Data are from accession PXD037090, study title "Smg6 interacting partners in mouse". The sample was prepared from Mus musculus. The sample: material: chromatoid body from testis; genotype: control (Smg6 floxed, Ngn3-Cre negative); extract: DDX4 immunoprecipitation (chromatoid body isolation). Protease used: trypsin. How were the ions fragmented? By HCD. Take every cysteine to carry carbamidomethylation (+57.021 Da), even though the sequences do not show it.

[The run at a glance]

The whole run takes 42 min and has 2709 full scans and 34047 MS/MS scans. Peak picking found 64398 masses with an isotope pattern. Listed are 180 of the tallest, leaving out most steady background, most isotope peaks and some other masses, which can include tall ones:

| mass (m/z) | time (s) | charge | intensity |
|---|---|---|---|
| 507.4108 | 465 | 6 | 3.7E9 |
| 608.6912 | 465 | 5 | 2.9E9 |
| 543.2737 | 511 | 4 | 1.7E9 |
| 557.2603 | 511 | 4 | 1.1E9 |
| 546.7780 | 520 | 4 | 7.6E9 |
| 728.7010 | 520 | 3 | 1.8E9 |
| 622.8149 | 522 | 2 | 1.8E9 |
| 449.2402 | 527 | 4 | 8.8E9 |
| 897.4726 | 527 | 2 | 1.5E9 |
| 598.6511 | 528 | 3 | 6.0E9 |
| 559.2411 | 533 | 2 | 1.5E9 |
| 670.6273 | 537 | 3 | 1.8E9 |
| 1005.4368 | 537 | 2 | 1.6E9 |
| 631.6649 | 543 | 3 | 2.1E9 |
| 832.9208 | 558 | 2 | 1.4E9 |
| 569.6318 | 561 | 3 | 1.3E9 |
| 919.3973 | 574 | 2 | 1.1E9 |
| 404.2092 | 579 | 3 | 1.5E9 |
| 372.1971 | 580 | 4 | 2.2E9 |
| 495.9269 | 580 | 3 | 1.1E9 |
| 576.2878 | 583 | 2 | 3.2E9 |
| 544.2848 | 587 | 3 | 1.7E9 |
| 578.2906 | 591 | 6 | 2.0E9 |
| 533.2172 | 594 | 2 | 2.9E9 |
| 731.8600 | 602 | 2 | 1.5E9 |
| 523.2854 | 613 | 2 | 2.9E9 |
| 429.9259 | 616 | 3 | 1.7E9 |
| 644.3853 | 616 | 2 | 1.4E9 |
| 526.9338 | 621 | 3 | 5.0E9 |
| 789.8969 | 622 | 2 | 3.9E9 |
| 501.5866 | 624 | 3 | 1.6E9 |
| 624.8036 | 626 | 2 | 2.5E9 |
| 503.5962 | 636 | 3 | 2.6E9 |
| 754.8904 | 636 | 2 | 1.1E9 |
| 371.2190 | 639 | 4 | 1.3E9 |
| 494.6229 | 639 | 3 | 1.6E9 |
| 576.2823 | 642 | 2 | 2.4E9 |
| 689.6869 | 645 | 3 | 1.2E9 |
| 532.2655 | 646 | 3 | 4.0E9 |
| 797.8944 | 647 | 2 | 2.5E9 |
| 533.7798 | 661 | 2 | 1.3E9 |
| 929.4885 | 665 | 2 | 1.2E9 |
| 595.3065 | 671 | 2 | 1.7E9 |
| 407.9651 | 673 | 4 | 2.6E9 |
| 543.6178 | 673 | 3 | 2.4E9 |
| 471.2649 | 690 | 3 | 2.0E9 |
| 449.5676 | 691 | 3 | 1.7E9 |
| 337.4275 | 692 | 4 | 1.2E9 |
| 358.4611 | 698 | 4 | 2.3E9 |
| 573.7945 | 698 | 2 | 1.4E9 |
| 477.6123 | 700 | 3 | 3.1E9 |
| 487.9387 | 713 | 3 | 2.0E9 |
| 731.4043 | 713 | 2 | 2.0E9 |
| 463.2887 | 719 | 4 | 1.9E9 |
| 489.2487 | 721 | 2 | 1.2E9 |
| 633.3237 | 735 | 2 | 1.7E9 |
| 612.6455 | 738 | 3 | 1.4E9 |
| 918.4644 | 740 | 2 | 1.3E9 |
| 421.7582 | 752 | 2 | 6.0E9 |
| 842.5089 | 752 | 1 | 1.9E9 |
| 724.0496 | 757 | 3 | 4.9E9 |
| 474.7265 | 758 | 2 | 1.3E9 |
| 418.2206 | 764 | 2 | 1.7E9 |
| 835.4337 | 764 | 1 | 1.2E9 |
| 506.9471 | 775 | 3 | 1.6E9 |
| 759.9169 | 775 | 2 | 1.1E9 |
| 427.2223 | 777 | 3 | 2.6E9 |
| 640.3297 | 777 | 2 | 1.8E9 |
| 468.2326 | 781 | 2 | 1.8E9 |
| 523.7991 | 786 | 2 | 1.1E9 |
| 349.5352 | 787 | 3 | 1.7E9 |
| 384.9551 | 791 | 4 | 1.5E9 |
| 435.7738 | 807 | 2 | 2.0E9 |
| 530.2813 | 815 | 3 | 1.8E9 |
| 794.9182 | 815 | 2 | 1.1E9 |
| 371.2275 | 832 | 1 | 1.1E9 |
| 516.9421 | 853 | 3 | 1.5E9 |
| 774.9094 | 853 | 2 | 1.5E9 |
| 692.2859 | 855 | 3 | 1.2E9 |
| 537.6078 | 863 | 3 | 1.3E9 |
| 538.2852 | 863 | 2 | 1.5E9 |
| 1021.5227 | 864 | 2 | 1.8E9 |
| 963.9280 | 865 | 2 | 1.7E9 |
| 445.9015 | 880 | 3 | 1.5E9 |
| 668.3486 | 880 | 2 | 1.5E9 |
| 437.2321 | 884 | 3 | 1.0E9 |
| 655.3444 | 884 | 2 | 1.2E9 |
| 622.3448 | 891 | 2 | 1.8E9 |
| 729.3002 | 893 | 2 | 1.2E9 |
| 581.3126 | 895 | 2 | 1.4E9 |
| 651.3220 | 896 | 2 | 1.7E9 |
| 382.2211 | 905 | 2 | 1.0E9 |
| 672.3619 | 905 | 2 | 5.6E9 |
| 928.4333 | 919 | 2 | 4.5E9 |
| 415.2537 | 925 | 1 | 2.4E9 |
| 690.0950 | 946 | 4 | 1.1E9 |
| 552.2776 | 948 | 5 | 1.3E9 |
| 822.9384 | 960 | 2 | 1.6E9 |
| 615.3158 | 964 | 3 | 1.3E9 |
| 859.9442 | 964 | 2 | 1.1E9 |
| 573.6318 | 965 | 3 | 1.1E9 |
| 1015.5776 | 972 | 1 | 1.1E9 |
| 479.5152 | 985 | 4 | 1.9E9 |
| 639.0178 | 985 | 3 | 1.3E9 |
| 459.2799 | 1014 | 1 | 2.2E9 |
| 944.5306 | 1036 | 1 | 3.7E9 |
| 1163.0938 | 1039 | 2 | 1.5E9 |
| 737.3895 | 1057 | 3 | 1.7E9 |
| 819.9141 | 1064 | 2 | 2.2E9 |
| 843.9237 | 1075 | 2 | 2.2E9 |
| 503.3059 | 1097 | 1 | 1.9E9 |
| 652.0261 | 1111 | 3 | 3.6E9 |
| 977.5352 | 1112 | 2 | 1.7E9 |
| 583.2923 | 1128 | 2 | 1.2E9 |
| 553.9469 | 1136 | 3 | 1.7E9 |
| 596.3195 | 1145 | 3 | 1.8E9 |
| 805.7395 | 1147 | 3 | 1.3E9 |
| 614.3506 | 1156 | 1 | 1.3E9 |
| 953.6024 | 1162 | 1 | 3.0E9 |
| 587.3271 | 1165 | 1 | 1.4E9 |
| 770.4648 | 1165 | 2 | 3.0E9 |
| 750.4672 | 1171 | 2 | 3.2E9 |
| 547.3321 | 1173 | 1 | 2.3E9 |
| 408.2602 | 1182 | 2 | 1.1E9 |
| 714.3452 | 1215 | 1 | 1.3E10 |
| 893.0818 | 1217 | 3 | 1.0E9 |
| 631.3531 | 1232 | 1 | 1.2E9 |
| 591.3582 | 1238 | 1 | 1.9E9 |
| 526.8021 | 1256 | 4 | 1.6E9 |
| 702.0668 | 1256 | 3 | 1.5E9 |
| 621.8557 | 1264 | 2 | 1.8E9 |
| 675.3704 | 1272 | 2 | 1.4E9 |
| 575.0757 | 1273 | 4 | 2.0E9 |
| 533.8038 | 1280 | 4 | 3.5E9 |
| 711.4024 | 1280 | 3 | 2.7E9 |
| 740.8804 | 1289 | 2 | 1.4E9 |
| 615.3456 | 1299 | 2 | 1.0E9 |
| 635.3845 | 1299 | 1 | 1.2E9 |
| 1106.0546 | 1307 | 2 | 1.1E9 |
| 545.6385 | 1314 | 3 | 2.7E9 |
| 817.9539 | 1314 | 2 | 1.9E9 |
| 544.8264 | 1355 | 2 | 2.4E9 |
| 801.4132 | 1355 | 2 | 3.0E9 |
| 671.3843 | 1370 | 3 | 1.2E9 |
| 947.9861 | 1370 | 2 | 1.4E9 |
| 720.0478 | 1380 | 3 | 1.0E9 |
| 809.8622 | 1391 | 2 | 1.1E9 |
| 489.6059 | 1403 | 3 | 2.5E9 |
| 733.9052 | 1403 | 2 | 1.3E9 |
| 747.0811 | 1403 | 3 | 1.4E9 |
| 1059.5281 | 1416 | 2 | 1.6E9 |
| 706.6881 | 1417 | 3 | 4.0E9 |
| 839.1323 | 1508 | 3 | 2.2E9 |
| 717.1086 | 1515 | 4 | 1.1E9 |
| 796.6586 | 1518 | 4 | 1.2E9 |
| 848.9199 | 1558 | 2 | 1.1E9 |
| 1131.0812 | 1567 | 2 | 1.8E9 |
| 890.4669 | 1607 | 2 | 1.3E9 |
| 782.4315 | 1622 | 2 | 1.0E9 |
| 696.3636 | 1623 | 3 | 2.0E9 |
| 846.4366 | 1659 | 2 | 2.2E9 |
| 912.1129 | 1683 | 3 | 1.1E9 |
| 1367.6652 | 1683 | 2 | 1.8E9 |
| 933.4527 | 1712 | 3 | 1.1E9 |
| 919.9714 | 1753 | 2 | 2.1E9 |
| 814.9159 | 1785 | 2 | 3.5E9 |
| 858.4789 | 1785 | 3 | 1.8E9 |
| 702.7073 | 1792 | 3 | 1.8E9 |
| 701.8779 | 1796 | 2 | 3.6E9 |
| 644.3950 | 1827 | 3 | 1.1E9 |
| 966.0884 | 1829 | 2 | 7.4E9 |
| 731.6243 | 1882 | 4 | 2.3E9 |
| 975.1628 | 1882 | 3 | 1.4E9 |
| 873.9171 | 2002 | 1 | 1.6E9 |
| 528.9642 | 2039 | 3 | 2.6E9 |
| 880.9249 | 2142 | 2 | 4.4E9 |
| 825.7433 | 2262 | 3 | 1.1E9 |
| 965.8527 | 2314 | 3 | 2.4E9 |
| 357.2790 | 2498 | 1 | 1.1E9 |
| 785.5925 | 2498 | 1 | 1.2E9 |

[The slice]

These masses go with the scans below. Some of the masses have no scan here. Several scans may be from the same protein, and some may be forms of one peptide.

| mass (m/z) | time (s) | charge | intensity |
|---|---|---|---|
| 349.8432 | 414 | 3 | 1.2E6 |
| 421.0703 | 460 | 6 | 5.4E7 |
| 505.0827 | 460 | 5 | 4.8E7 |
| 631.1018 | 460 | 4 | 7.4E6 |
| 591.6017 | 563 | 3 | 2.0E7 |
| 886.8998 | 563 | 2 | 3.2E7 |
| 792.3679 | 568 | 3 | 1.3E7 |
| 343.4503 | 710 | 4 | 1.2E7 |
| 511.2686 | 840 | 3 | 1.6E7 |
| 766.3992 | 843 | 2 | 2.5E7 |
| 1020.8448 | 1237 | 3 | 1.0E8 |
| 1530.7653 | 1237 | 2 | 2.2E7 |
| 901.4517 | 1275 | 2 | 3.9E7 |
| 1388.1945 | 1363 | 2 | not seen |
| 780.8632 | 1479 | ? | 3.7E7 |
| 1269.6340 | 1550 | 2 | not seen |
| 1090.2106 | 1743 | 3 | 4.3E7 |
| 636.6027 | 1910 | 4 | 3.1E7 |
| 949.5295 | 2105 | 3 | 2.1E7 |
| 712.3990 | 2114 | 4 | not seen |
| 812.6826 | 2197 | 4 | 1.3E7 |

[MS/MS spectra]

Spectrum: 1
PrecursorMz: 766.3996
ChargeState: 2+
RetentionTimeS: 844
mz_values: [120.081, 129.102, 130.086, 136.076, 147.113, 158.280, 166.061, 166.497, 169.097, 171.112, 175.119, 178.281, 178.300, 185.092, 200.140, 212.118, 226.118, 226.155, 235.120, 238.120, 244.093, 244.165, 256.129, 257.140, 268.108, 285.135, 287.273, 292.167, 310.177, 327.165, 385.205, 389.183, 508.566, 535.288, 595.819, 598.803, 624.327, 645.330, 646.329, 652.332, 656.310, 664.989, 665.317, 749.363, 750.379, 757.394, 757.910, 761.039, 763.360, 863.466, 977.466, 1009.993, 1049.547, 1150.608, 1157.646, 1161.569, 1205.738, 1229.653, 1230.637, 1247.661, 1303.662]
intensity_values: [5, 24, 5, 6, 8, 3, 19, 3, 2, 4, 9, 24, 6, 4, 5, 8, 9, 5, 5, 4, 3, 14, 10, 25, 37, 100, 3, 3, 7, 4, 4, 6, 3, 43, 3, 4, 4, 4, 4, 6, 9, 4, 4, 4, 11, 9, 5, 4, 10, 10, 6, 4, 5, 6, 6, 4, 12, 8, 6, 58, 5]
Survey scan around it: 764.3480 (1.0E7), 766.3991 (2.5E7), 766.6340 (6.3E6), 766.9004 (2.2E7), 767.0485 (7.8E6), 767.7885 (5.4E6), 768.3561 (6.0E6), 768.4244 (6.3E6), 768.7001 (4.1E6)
Assignments: y1 +K at 147.113 | y2 +Y at 310.177 | y4 +PQ at 535.288 | y6 +SQ at 750.379 | y7 +L at 863.466 | y10 +TSV at 1150.608 | y11 +P at 1247.661 | b2 +FH at 285.135 | y1-H2O at 129.102 | y1-NH3 at 130.086 | y2-H2O at 292.167 | y11-H2O at 1229.653 | y11-NH3 at 1230.637 | a2 at 257.140 | prec-H2O(2+) at 757.394 | internal QP at 226.118 | internal HP at 235.120 | internal PTSV at 385.205 | internal PQY at 389.183 | imm(F) at 120.081 | imm(Y) at 136.076
First choice: FHPTSVLSQPQYK
How sure: very strong
Protein: 3'-5' RNA helicase YTHDC2 (Ythdc2, B2RR83)

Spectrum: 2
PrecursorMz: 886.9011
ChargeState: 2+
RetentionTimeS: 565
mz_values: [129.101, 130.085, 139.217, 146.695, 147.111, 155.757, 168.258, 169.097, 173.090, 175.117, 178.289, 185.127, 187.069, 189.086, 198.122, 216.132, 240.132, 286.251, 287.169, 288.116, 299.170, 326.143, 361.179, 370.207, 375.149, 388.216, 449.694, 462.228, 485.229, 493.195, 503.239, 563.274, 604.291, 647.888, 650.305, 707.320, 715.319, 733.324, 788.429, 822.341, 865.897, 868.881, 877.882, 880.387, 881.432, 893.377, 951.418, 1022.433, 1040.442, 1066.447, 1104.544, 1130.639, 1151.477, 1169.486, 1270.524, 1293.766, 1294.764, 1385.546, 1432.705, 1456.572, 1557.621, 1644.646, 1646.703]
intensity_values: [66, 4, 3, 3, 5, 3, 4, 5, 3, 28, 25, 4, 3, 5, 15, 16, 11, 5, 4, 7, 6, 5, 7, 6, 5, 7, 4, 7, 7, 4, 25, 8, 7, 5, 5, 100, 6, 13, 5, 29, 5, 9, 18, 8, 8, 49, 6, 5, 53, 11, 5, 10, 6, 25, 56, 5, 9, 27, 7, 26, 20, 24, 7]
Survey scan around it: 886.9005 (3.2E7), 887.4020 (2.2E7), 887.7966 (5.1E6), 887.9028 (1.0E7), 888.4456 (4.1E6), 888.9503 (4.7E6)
Assignments: y1 +R at 175.117 | y3 +GE at 361.179 | y4 +T at 462.228 | y5 +T at 563.274 | y6 +S at 650.305 | y7 +G at 707.320 | y8 +D at 822.341 | y9 +A at 893.377 | y10 +F at 1040.442 | y11 +E at 1169.486 | y12 +T at 1270.524 | y13 +D at 1385.546 | y15 +TA at 1557.621 | b2 +KS at 216.132 | b4 +TA at 388.216 | b5 +D at 503.239 | b6 +T at 604.291 | b7 +E at 733.324 | b8 +F at 880.387 | b9 +A at 951.418 | b10 +D at 1066.447 | y10-H2O at 1022.433 | y11-H2O at 1151.477 | b2-H2O at 198.122 | b3-H2O at 299.170 | b4-H2O at 370.207 | b5-H2O at 485.229 | b7-H2O at 715.319 | prec-H2O(2+) at 877.882 | internal TAD at 288.116 | internal STAD at 375.149
First choice: KSTADTEFADGSTTGER
How sure: very strong
Protein: 3'-5' RNA helicase YTHDC2 (Ythdc2, B2RR83)

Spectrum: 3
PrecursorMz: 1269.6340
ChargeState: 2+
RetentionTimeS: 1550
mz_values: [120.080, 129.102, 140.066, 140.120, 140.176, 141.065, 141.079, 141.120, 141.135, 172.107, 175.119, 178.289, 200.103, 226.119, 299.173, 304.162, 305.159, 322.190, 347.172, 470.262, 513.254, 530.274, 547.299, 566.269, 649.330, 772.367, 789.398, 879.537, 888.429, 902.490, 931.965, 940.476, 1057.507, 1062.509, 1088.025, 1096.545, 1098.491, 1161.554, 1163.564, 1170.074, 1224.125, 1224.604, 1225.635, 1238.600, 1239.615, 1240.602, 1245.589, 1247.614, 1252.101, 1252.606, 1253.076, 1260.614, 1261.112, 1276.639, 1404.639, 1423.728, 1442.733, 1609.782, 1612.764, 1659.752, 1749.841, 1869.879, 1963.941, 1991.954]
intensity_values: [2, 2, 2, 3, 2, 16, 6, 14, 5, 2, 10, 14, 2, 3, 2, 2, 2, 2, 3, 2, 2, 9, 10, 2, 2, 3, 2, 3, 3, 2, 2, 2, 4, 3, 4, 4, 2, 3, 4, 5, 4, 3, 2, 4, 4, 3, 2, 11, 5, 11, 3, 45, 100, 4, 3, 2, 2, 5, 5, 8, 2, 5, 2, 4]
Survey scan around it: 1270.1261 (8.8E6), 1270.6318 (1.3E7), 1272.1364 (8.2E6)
Assignments: y1 +R at 175.119 | y2 +F at 322.190 | y4 +PQ at 547.299 | y6 +NQ at 789.398 | y7 +I at 902.490 | y8 +C at 1062.509 | y9 +T at 1163.564 | y10 +L at 1276.639 | y11 +F at 1423.728 | y12 +W at 1609.782 | y14(2+) +NR at 940.476 | y17(2+) +PNT at 1096.545 | y18(2+) +F at 1170.074 | b2 +QA at 200.103 | b3 +F at 347.172 | b14 at 1749.841 | b16 +NQ at 1991.954 | y2-NH3 at 305.159 | y4-NH3 at 530.274 | y6-NH3 at 772.367 | y14-NH3(2+) at 931.965 | y15-NH3 at 1963.941 | y17-NH3(2+) at 1088.025 | y18-NH3(2+) at 1161.554 | b9-NH3 at 1098.491 | b10-NH3 at 1245.589 | a2 at 172.107 | prec-H2O(2+) at 1260.614 | prec-NH3(2+) at 1261.112 | internal QP at 226.119 | imm(F) at 120.080
First choice: QAFPNTNRWFLTCINQPQFR
How sure: strong
Protein: Elongation factor 1-gamma (Eef1g, Q9D8N0)

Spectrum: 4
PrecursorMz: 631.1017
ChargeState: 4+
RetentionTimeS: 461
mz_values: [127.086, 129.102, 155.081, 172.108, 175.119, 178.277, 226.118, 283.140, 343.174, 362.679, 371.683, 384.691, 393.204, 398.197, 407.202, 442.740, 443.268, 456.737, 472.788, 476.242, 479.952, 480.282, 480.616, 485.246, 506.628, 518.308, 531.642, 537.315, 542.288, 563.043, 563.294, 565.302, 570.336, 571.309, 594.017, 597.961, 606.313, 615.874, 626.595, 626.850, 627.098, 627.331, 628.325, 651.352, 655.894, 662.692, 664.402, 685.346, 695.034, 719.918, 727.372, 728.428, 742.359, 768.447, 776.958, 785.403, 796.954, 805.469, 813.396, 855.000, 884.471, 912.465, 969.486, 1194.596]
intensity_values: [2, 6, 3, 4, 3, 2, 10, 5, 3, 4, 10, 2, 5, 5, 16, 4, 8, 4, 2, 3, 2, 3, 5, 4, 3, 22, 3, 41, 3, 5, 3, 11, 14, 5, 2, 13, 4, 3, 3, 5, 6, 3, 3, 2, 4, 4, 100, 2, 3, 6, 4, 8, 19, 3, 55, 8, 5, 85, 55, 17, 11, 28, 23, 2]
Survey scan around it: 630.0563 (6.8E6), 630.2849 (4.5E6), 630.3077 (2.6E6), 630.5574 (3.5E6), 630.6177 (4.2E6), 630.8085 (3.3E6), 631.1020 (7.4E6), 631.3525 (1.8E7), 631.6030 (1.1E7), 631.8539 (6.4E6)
Assignments: y1 +R at 175.119 | y8(2+) at 472.788 | y11(2+) +SAK at 615.874 | y12(2+) +P at 664.402 | y12(3+) at 443.268 | y13(2+) +Q at 728.428 | y14(2+) +P at 776.958 | y14(3+) at 518.308 | y15(2+) +G at 805.469 | y15(3+) at 537.315 | y16(2+) +V at 855.000 | y16(3+) at 570.336 | y17(3+) +A at 594.017 | b9(2+) at 343.174 | b10 +G at 742.359 | b10(2+) at 371.683 | b11 +A at 813.396 | b11(2+) at 407.202 | b12 +V at 912.465 | b12(2+) at 456.737 | b13 +G at 969.486 | b13(2+) at 485.246 | b15 +PQ at 1194.596 | y12-NH3(2+) at 655.894 | y13-NH3(2+) at 719.918 | y14-NH3(2+) at 768.447 | y15-NH3(2+) at 796.954 | b10-H2O(2+) at 362.679 | b11-H2O(2+) at 398.197 | b13-H2O(2+) at 476.242 | a11 at 785.403 | a12 at 884.471 | prec-H2O(4+) at 626.595 | prec-NH3(4+) at 626.850 | internal GP-CO at 127.086 | internal GP at 155.081 | internal PQ at 226.118 | internal GPQ at 283.140 | prec-NH3(4+) iso1 at 627.098
First choice: TRAGAGGGGGAVGPQPSAKPRPKPPPR
How sure: strong
Protein: Centromere protein V (Cenpv, Q9CXS4)

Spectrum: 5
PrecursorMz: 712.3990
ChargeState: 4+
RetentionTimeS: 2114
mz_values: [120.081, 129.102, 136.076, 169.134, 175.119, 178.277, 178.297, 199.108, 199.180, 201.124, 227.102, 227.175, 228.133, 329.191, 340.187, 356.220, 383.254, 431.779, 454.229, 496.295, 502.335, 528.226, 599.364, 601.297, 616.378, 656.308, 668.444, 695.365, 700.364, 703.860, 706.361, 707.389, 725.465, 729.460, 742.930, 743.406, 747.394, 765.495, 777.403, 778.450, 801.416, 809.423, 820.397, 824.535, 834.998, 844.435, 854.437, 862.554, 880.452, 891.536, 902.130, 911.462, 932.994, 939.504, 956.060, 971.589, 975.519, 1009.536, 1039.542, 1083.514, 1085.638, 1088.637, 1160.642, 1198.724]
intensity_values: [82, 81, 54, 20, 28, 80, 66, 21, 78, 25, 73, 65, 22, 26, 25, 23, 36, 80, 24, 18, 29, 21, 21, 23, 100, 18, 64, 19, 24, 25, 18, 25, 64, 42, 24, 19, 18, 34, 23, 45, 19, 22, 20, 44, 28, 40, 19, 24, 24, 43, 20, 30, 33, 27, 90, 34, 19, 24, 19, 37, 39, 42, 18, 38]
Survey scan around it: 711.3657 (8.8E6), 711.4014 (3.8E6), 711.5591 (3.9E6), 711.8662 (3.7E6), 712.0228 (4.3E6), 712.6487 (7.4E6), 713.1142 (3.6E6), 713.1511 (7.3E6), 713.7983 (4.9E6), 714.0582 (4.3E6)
Assignments: y1 +R at 175.119 | y6 at 668.444 | y7 +P at 765.495 | y7(2+) at 383.254 | y8 +P at 862.554 | y8(2+) at 431.779 | y9(2+) +E at 496.295 | y10 +P at 1088.637 | b2 +LL at 227.175 | b15(2+) at 844.435 | a2 at 199.180 | imm(F) at 120.081
First choice: LLAPVNCTIADFLMKAPEPPPALIVR
How sure: strong
Protein: 3'-5' RNA helicase YTHDC2 (Ythdc2, B2RR83)

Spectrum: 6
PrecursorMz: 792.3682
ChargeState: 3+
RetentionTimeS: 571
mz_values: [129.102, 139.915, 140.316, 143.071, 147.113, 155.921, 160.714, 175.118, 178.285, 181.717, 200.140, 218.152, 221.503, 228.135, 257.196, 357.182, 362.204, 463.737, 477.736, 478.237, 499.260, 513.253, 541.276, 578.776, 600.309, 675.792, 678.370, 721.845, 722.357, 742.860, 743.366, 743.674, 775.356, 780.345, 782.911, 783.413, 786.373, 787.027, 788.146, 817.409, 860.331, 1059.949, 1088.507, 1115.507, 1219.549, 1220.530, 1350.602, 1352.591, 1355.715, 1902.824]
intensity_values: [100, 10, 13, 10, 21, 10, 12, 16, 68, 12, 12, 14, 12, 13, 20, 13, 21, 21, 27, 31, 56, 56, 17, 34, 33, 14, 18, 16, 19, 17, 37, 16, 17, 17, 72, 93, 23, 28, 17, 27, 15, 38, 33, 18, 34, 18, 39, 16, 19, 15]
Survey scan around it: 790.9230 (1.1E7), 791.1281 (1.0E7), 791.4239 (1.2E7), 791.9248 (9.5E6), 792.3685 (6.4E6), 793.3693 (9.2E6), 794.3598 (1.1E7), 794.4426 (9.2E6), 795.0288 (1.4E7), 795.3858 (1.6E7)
Assignments: y1 +K at 147.113 | y3 +NT at 362.204 | y4 +H at 499.260 | y5 +T at 600.309 | y9 at 1088.507 | y10 +M at 1219.549 | y11 +M at 1350.602 | y11(2+) at 675.792 | y19(2+) at 1059.949 | b2 +KK at 257.196 | b2(2+) at 129.102 | b8 at 817.409 | b9(2+) +H at 477.736 | b10(2+) +A at 513.253 | b11(2+) +M at 578.776 | y20-NH3(2+) at 1115.507 | prec-H2O(3+) at 786.373 | internal NL-CO at 200.140 | internal NL at 228.135 | b9(2+) iso1 at 478.237
First choice: KKDGSETAHAMMTCNLTHNTK
How sure: very strong
Protein: 3'-5' RNA helicase YTHDC2 (Ythdc2, B2RR83)

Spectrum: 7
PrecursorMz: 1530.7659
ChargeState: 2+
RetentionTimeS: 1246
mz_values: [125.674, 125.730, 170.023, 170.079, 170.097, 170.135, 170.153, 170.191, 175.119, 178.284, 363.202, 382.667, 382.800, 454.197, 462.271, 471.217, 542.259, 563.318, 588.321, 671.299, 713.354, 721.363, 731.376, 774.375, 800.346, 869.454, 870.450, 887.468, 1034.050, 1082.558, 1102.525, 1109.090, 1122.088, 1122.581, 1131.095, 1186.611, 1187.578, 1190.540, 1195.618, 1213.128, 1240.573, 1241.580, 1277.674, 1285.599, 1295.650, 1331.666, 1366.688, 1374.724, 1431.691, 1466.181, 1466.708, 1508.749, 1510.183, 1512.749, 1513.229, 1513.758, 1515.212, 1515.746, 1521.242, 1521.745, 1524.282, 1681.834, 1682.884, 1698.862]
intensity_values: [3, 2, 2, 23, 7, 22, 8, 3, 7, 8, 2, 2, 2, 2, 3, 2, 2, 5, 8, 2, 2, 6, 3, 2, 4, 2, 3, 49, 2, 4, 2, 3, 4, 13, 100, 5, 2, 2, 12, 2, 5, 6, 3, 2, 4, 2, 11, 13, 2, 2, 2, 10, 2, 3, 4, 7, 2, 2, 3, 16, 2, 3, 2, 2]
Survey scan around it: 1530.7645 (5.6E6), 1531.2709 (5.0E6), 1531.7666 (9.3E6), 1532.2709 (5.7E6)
Assignments: y1 +R at 175.119 | y4 +QRE at 588.321 | y6 +GE at 774.375 | y7 +L at 887.468 | y10 +ALD at 1186.611 | y16 at 1698.862 | y20(2+) at 1034.050 | y21(2+) +P at 1082.558 | y22(2+) +P at 1131.095 | y23(2+) +E at 1195.618 | y25(2+) +AE at 1295.650 | y27(2+) +AA at 1366.688 | b5 at 471.217 | b6 +A at 542.259 | b7 +E at 671.299 | b8 +E at 800.346 | y7-H2O at 869.454 | y7-NH3 at 870.450 | y14-NH3 at 1513.758 | y16-NH3 at 1681.834 | y22-H2O(2+) at 1122.088 | y22-NH3(2+) at 1122.581 | b5-NH3 at 454.197 | b16-H2O at 1512.749 | prec-H2O(2+) at 1521.745 | internal PPPA at 363.202 | internal PPPAV at 462.271 | internal PPPAVT at 563.318
First choice: AQEAAAEEPPPAVTPAASVSALDLGEQRER
How sure: strong
Protein: Centromere protein V (Cenpv, Q9CXS4)

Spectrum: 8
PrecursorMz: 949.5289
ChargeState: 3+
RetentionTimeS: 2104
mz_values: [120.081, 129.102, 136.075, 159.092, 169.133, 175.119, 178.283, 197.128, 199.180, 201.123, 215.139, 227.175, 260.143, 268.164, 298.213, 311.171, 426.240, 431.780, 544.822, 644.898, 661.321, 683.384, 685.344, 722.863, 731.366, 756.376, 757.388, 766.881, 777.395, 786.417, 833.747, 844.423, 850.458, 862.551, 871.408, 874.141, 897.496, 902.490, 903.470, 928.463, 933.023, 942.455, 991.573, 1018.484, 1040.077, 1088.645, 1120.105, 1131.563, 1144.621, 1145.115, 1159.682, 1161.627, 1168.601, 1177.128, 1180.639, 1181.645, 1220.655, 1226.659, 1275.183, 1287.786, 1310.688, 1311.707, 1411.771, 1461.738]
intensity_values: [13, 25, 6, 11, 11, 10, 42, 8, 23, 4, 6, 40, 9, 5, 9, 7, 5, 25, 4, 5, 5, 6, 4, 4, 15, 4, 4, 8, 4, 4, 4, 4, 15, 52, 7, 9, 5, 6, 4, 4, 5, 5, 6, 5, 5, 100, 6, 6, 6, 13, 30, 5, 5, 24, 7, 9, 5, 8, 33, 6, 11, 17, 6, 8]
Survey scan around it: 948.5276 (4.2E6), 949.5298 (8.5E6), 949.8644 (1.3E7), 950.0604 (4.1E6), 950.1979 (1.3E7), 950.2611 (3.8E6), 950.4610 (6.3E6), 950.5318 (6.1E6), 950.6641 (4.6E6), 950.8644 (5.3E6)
Same neutral mass as scan 5, at another charge and at about the same time. Recurring here: scan 5's b2, y1, y8, y8(2+) and y10.
Assignments: y1 +R at 175.119 | y8 at 862.551 | y8(2+) at 431.780 | y10 +PE at 1088.645 | y10(2+) at 544.822 | y11 +A at 1159.682 | y12 +K at 1287.786 | y16(2+) at 897.496 | y17(2+) +A at 933.023 | y19(2+) +TI at 1040.077 | y20(2+) +C at 1120.105 | y21(2+) +N at 1177.128 | y22(2+) +V at 1226.659 | y23(2+) +P at 1275.183 | y23(3+) at 850.458 | y24(3+) +A at 874.141 | b2 +LL at 227.175 | b3 +A at 298.213 | b11 at 1168.601 | a2 at 199.180 | internal PV-CO at 169.133 | internal PV at 197.128 | internal TI at 215.139 | internal MK at 260.143 | internal APV at 268.164 | internal PVN at 311.171 | imm(F) at 120.081
First choice: LLAPVNCTIADFLMKAPEPPPALIVR
How sure: very strong
Protein: 3'-5' RNA helicase YTHDC2 (Ythdc2, B2RR83)

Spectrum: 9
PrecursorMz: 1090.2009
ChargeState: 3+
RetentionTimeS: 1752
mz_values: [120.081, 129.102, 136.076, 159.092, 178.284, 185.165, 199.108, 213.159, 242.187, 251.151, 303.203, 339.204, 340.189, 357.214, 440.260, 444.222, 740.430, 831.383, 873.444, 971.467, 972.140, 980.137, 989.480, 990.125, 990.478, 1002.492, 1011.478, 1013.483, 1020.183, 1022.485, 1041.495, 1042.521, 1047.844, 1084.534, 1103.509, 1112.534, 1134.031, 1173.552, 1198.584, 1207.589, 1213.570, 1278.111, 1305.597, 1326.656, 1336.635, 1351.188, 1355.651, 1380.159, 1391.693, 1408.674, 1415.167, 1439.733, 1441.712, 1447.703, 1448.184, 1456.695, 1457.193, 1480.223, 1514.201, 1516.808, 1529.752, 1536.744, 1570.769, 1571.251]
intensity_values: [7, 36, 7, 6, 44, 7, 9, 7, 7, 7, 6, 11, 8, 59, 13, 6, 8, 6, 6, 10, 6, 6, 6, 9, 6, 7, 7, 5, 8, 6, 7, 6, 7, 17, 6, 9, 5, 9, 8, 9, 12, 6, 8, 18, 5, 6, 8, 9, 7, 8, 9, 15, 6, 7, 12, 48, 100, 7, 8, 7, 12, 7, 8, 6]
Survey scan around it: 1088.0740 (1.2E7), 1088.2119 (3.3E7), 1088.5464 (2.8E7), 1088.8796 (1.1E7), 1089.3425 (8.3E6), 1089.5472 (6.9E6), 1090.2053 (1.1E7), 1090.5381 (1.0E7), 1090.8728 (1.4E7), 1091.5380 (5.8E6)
Assignments: y3 +VGK at 303.203 | y4 +H at 440.260 | y8 at 873.444 | y9 +E at 1002.492 | y25(2+) at 1456.695 | y25(3+) at 971.467 | y26(2+) +D at 1514.201 | y27(2+) +L at 1570.769 | b2 +KL at 242.187 | b3 +D at 357.214 | b19(2+) at 1134.031 | b20(2+) +E at 1198.584 | b24(2+) at 1415.167 | y1-H2O at 129.102 | y25-H2O(2+) at 1447.703 | y25-NH3(2+) at 1448.184 | b3-H2O at 339.204 | b3-NH3 at 340.189 | prec-NH3(3+) at 1084.534 | imm(F) at 120.081 | imm(Y) at 136.076 | imm(W) at 159.092 | y25(2+) iso1 at 1457.193
First choice: KLDPGSEETQTLVREYFSWEGTFQHVGK
How sure: strong
Protein: Elongation factor 1-gamma (Eef1g, Q9D8N0)

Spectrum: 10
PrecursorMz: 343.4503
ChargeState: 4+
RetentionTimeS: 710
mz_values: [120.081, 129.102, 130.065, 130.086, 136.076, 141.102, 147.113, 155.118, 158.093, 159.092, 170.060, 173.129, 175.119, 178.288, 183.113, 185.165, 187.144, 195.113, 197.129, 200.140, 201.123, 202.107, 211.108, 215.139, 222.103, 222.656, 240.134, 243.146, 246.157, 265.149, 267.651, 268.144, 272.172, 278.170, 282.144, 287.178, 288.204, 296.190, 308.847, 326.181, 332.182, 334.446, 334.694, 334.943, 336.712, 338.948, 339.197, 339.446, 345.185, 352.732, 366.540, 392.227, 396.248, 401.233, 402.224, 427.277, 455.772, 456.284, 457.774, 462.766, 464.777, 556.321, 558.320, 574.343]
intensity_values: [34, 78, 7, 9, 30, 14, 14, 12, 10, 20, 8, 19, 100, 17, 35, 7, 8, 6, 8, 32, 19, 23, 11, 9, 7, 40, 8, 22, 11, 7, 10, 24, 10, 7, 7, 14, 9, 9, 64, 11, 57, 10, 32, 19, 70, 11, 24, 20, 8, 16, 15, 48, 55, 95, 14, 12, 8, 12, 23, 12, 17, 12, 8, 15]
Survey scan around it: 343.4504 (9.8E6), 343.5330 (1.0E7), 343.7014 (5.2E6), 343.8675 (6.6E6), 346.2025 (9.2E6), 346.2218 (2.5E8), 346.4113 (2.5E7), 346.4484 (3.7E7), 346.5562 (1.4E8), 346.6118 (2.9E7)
Assignments: y1 +R at 175.119 | y3(2+) +LR at 222.656 | y4(2+) +F at 296.190 | y5(2+) +L at 352.732 | y6(2+) +S at 396.248 | y7(2+) +H at 464.777 | y1-NH3 at 158.093 | y3-NH3 at 427.277 | y4-NH3 at 574.343 | y7-H2O(2+) at 455.772 | b2-NH3 at 240.134 | b2-H2O(2+) at 120.081 | prec-H2O(4+) at 338.948 | prec-NH3(4+) at 339.197 | imm(W) at 159.092 | prec-NH3(4+) iso1 at 339.446
First choice: QKWHSLFLRR
How sure: very strong
Protein: 3'-5' RNA helicase YTHDC2 (Ythdc2, B2RR83)

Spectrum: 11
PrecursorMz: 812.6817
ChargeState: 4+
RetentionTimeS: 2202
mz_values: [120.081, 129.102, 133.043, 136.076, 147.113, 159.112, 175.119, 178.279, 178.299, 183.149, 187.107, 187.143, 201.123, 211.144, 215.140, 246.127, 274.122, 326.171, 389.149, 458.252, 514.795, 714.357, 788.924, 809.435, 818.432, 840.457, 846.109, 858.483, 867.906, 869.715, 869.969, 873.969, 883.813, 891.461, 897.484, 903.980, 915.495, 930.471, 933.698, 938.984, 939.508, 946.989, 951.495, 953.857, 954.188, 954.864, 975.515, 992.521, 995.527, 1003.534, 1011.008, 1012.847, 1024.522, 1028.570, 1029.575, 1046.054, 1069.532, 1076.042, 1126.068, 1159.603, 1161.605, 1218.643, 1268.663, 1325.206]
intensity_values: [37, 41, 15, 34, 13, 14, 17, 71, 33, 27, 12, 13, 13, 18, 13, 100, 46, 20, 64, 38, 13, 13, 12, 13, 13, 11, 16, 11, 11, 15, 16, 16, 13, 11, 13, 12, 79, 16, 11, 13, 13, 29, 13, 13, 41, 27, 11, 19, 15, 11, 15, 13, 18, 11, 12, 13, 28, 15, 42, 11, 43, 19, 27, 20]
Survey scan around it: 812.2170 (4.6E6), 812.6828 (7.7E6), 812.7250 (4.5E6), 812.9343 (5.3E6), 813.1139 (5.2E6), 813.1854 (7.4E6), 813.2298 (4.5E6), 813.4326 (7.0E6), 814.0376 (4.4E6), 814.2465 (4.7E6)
Assignments: y1 +R at 175.119 | y7 at 818.432 | y8 +P at 915.495 | y8(2+) at 458.252 | y9 +L at 1028.570 | y9(2+) at 514.795 | y18(2+) at 1046.054 | y19(2+) +C at 1126.068 | y20(2+) +A at 1161.605 | y22(2+) +TI at 1268.663 | y22(3+) at 846.109 | y23(2+) +L at 1325.206 | y23(3+) at 883.813 | y25(3+) +PI at 953.857 | b2 +CL at 274.122 | b3 +D at 389.149 | b16(2+) at 938.984 | y8-H2O at 897.484 | b16-NH3(2+) at 930.471 | a1 at 133.043 | a2 at 246.127 | internal PI-CO at 183.149 | internal LT-CO at 187.143 | internal PI at 211.144 | internal LT at 215.140 | internal LDP at 326.171 | imm(F) at 120.081 | imm(Y) at 136.076 | y25(3+) iso1 at 954.188 | y9 iso1 at 1029.575
First choice: CLDPILTIACTLAYRDPFVLPTQASQKR
How sure: strong
Protein: 3'-5' RNA helicase YTHDC2 (Ythdc2, B2RR83)

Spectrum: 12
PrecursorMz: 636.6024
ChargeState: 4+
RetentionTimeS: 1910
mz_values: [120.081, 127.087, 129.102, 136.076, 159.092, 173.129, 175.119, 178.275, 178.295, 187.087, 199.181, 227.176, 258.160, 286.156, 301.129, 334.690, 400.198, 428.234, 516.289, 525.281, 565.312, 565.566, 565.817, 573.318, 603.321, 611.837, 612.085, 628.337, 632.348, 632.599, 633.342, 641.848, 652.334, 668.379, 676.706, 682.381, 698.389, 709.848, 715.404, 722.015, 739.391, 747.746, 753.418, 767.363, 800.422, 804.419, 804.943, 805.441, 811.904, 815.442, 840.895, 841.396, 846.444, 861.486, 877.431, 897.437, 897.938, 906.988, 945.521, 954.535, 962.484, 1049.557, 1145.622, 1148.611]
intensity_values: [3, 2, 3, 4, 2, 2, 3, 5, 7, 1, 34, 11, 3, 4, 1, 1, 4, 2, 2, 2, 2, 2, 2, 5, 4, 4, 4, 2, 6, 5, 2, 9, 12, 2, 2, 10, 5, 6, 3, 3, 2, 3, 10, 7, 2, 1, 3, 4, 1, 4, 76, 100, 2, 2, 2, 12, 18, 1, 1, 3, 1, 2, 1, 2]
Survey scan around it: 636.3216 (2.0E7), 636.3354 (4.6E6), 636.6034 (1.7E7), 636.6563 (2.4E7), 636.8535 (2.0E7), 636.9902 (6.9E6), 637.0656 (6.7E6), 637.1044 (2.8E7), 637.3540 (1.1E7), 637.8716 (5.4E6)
Assignments: y1 +R at 175.119 | y4 +NIN at 516.289 | y5 +S at 603.321 | y7 +DK at 846.444 | y8 +V at 945.521 | y10 +SL at 1145.622 | y10(2+) at 573.318 | y11(2+) +H at 641.848 | y11(3+) at 428.234 | y12(2+) +L at 698.389 | y14(2+) +NV at 804.943 | y15(2+) +L at 861.486 | y17(2+) +SV at 954.535 | y18(3+) +H at 682.381 | y19(3+) +V at 715.404 | y20(3+) +N at 753.418 | y20(4+) at 565.312 | y21(3+) +W at 815.442 | y21(4+) at 611.837 | b2 +VW at 286.156 | b3 +N at 400.198 | b9 at 1049.557 | b9(2+) at 525.281 | b10 +V at 1148.611 | b16(2+) at 906.988 | b18(3+) +KS at 676.706 | b7-H2O at 804.419 | a2 at 258.160 | prec-NH3(4+) at 632.348 | imm(W) at 159.092 | y20(4+) iso1 at 565.566 | y20(4+) iso2 at 565.817 | y21(4+) iso1 at 612.085 | prec-NH3(4+) iso1 at 632.599 | y14(2+) iso1 at 805.441
First choice: VWNVHSVLNVLHSLVDKSNINR
How sure: very strong
Protein: Eukaryotic translation initiation factor 3 subunit L (Eif3l, Q8QZY1)

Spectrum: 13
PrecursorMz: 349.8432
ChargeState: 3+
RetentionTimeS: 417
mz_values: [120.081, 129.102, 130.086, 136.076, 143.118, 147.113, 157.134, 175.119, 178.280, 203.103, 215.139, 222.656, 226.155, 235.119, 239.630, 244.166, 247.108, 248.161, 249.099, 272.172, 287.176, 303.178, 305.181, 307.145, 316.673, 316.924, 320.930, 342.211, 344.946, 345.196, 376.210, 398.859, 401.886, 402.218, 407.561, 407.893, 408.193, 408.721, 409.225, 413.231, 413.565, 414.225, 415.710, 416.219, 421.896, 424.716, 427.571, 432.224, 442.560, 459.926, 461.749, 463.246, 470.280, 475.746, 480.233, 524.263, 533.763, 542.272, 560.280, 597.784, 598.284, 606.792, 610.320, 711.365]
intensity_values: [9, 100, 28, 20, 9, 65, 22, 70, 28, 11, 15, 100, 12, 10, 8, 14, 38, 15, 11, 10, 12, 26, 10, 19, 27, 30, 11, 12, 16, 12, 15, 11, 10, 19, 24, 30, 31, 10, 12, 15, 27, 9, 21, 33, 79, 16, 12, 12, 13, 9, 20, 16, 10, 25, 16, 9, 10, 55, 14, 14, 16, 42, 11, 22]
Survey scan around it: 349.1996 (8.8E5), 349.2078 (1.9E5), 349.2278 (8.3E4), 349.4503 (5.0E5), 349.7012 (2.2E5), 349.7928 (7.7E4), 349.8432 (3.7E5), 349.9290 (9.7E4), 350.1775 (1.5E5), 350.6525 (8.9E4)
Assignments: y1 +R at 175.119 | y3 +CK at 463.246 | y4 +F at 610.320 | y5 +T at 711.365 | y6(2+) +H at 424.716 | y6-H2O(2+) at 415.710 | y7-NH3(2+) at 480.233 | prec(2+) at 524.263 | imm(F) at 120.081
First choice: AQHTFCKR
How sure: strong
Protein: Centromere protein V (Cenpv, Q9CXS4)

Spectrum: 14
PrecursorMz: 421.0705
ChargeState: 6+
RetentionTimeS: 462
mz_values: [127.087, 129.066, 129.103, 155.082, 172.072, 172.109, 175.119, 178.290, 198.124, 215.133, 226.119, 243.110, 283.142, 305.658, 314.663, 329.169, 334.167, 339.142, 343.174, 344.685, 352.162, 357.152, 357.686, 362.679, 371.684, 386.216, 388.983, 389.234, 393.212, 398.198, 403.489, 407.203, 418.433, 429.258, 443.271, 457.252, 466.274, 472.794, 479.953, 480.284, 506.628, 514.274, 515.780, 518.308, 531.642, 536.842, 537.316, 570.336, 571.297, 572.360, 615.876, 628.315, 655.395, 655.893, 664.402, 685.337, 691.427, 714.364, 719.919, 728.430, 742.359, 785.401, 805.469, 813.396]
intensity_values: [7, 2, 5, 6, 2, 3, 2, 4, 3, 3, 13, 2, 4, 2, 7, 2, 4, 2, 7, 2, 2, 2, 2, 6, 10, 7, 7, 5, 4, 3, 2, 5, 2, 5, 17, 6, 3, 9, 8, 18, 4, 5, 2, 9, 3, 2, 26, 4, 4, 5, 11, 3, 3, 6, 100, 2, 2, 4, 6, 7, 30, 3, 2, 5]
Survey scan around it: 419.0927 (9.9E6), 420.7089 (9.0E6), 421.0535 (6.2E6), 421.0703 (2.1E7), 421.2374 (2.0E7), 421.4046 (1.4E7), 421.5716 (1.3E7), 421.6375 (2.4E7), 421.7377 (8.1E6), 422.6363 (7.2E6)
The same neutral mass as scan 4, at another charge and at about the same time. The peaks in common include scan 4's y11(2+), y12(2+), y12(3+), y13(2+), y14(3+), y15(2+), y15(3+) and y16(3+).
Assignments: y1 +R at 175.119 | y4 +PPP at 466.274 | y6 +PK at 691.427 | y8(2+) +PR at 472.794 | y9(2+) +K at 536.842 | y10(2+) +A at 572.360 | y11(2+) +S at 615.876 | y12(2+) +P at 664.402 | y12(3+) at 443.271 | y13(2+) +Q at 728.430 | y14(3+) +P at 518.308 | y15(2+) +G at 805.469 | y15(3+) at 537.316 | y16(3+) +V at 570.336 | b4 at 386.216 | b5 +A at 457.252 | b6 +G at 514.274 | b7 +G at 571.297 | b8 +G at 628.315 | b8(2+) at 314.663 | b9 +G at 685.337 | b9(2+) at 343.174 | b10 +G at 742.359 | b10(2+) at 371.684 | b11 +A at 813.396 | b11(2+) at 407.203 | y12-H2O(2+) at 655.395 | y12-NH3(2+) at 655.893 | y13-NH3(2+) at 719.919 | b8-H2O(2+) at 305.658 | b9-H2O(2+) at 334.167 | b10-H2O(2+) at 362.679 | b11-H2O(2+) at 398.198 | a5 at 429.258 | a10 at 714.364 | a11 at 785.401 | internal GP-CO at 127.087 | internal AG at 129.066 | internal GP at 155.082 | internal GGG at 172.072 | internal PQ-CO at 198.124 | internal PQ at 226.119 | internal GAGG at 243.110 | internal GPQ at 283.142
First choice: TRAGAGGGGGAVGPQPSAKPRPKPPPR
How sure: very strong
Protein: Centromere protein V (Cenpv, Q9CXS4)

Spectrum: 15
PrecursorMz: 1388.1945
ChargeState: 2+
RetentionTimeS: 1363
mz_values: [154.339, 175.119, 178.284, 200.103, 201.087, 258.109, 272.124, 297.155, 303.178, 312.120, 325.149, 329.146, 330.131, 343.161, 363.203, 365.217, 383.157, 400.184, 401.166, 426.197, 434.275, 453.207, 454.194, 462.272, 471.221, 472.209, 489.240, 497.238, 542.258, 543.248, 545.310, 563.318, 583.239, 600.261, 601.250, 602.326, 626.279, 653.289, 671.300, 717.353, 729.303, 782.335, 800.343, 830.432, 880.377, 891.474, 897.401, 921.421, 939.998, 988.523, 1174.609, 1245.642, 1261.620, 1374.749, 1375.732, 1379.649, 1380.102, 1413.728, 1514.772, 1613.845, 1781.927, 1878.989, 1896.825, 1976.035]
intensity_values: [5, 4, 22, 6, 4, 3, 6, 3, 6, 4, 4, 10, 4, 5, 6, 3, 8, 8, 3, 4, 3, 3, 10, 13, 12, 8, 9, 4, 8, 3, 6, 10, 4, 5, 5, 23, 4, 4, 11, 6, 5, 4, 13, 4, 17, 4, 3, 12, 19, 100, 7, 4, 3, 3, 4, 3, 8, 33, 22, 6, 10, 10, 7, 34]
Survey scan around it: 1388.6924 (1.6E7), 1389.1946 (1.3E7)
Against scan 7, the neutral mass is about 285.14 Da lighter. Recurring here: that scan's b5, b6, b7, b8 and y1. Shifted by that mass, divided by the ion's charge: scan 7's y4 to 303.178 (y2 here), y6 to 489.240 (y4 here), y7 to 602.326 (y5 here), y16 to 1413.728 (y14 here), y20(2+) to 891.474 (y18(2+) here).
Assignments: y1 +R at 175.119 | y2 +Q at 303.178 | y4 +GE at 489.240 | y5 +L at 602.326 | y6 +D at 717.353 | y7 +L at 830.432 | y11 at 1174.609 | y12 +A at 1245.642 | y14 +PA at 1413.728 | y15 +T at 1514.772 | y16 +V at 1613.845 | y18 +PA at 1781.927 | y18(2+) at 891.474 | y19 +P at 1878.989 | y19(2+) at 939.998 | y20 +P at 1976.035 | b2 +AQ at 200.103 | b3 +E at 329.146 | b4 +A at 400.184 | b5 +A at 471.221 | b6 +A at 542.258 | b7 +E at 671.300 | b8 +E at 800.343 | b9 +P at 897.401 | b13 at 1261.620 | y4-NH3 at 472.209 | b3-NH3 at 312.120 | b4-NH3 at 383.157 | b5-H2O at 453.207 | b5-NH3 at 454.194 | b7-H2O at 653.289 | b8-H2O at 782.335 | b9-NH3 at 880.377 | internal EA at 201.087 | internal QE at 258.109 | internal EAA at 272.124 | internal AEE at 330.131 | internal EAAA at 343.161 | internal PPPA at 363.203 | internal PPAV at 365.217 | internal AAEE at 401.166 | internal PPPAV at 462.272 | internal PPPAVT at 563.318
First choice: AQEAAAEEPPPAVTPAASVSALDLGEQR
How sure: very strong
Protein: Centromere protein V (Cenpv, Q9CXS4)

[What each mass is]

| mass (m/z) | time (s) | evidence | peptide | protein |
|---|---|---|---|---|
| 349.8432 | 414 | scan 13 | AQHTFCKR | Cenpv |
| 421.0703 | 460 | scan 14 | TRAGAGGGGGAVGPQPSAKPRPKPPPR | Cenpv |
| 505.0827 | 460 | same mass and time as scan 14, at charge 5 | TRAGAGGGGGAVGPQPSAKPRPKPPPR | Cenpv |
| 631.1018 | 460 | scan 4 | TRAGAGGGGGAVGPQPSAKPRPKPPPR | Cenpv |
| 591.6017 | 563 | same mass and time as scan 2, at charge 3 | KSTADTEFADGSTTGER | Ythdc2 |
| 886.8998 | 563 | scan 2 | KSTADTEFADGSTTGER | Ythdc2 |
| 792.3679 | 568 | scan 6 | KKDGSETAHAMMTCNLTHNTK | Ythdc2 |
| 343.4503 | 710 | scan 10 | QKWHSLFLRR | Ythdc2 |
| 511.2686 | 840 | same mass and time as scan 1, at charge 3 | FHPTSVLSQPQYK | Ythdc2 |
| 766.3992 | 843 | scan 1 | FHPTSVLSQPQYK | Ythdc2 |
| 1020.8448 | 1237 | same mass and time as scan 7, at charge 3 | AQEAAAEEPPPAVTPAASVSALDLGEQRER | Cenpv |
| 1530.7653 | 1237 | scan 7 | AQEAAAEEPPPAVTPAASVSALDLGEQRER | Cenpv |
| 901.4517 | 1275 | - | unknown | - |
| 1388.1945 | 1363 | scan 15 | AQEAAAEEPPPAVTPAASVSALDLGEQR | Cenpv |
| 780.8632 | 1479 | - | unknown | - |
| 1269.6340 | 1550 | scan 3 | QAFPNTNRWFLTCINQPQFR | Eef1g |
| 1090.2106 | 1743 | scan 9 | KLDPGSEETQTLVREYFSWEGTFQHVGK | Eef1g |
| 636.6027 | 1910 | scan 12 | VWNVHSVLNVLHSLVDKSNINR | Eif3l |
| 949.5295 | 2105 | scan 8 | LLAPVNCTIADFLMKAPEPPPALIVR | Ythdc2 |
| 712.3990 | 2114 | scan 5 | LLAPVNCTIADFLMKAPEPPPALIVR | Ythdc2 |
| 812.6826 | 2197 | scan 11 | CLDPILTIACTLAYRDPFVLPTQASQKR | Ythdc2 |

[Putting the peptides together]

- Scans 1, 2, 5, 6, 8, 10 and 11: 6 peptides of 3'-5' RNA helicase YTHDC2 (Ythdc2, B2RR83). These scans cover residues 119-139, 797-822, 868-895, 1018-1030, 1143-1152 and 1215-1231 of its 1445 residues.
- Scans 3 and 9: 2 peptides of Elongation factor 1-gamma (Eef1g, Q9D8N0). These scans cover residues 182-201 and 401-428 of its 437 residues.
- Scans 4, 7, 13, 14 and 15: 4 peptides of Centromere protein V (Cenpv, Q9CXS4). These scans cover residues 38-94 and 188-195 of its 252 residues.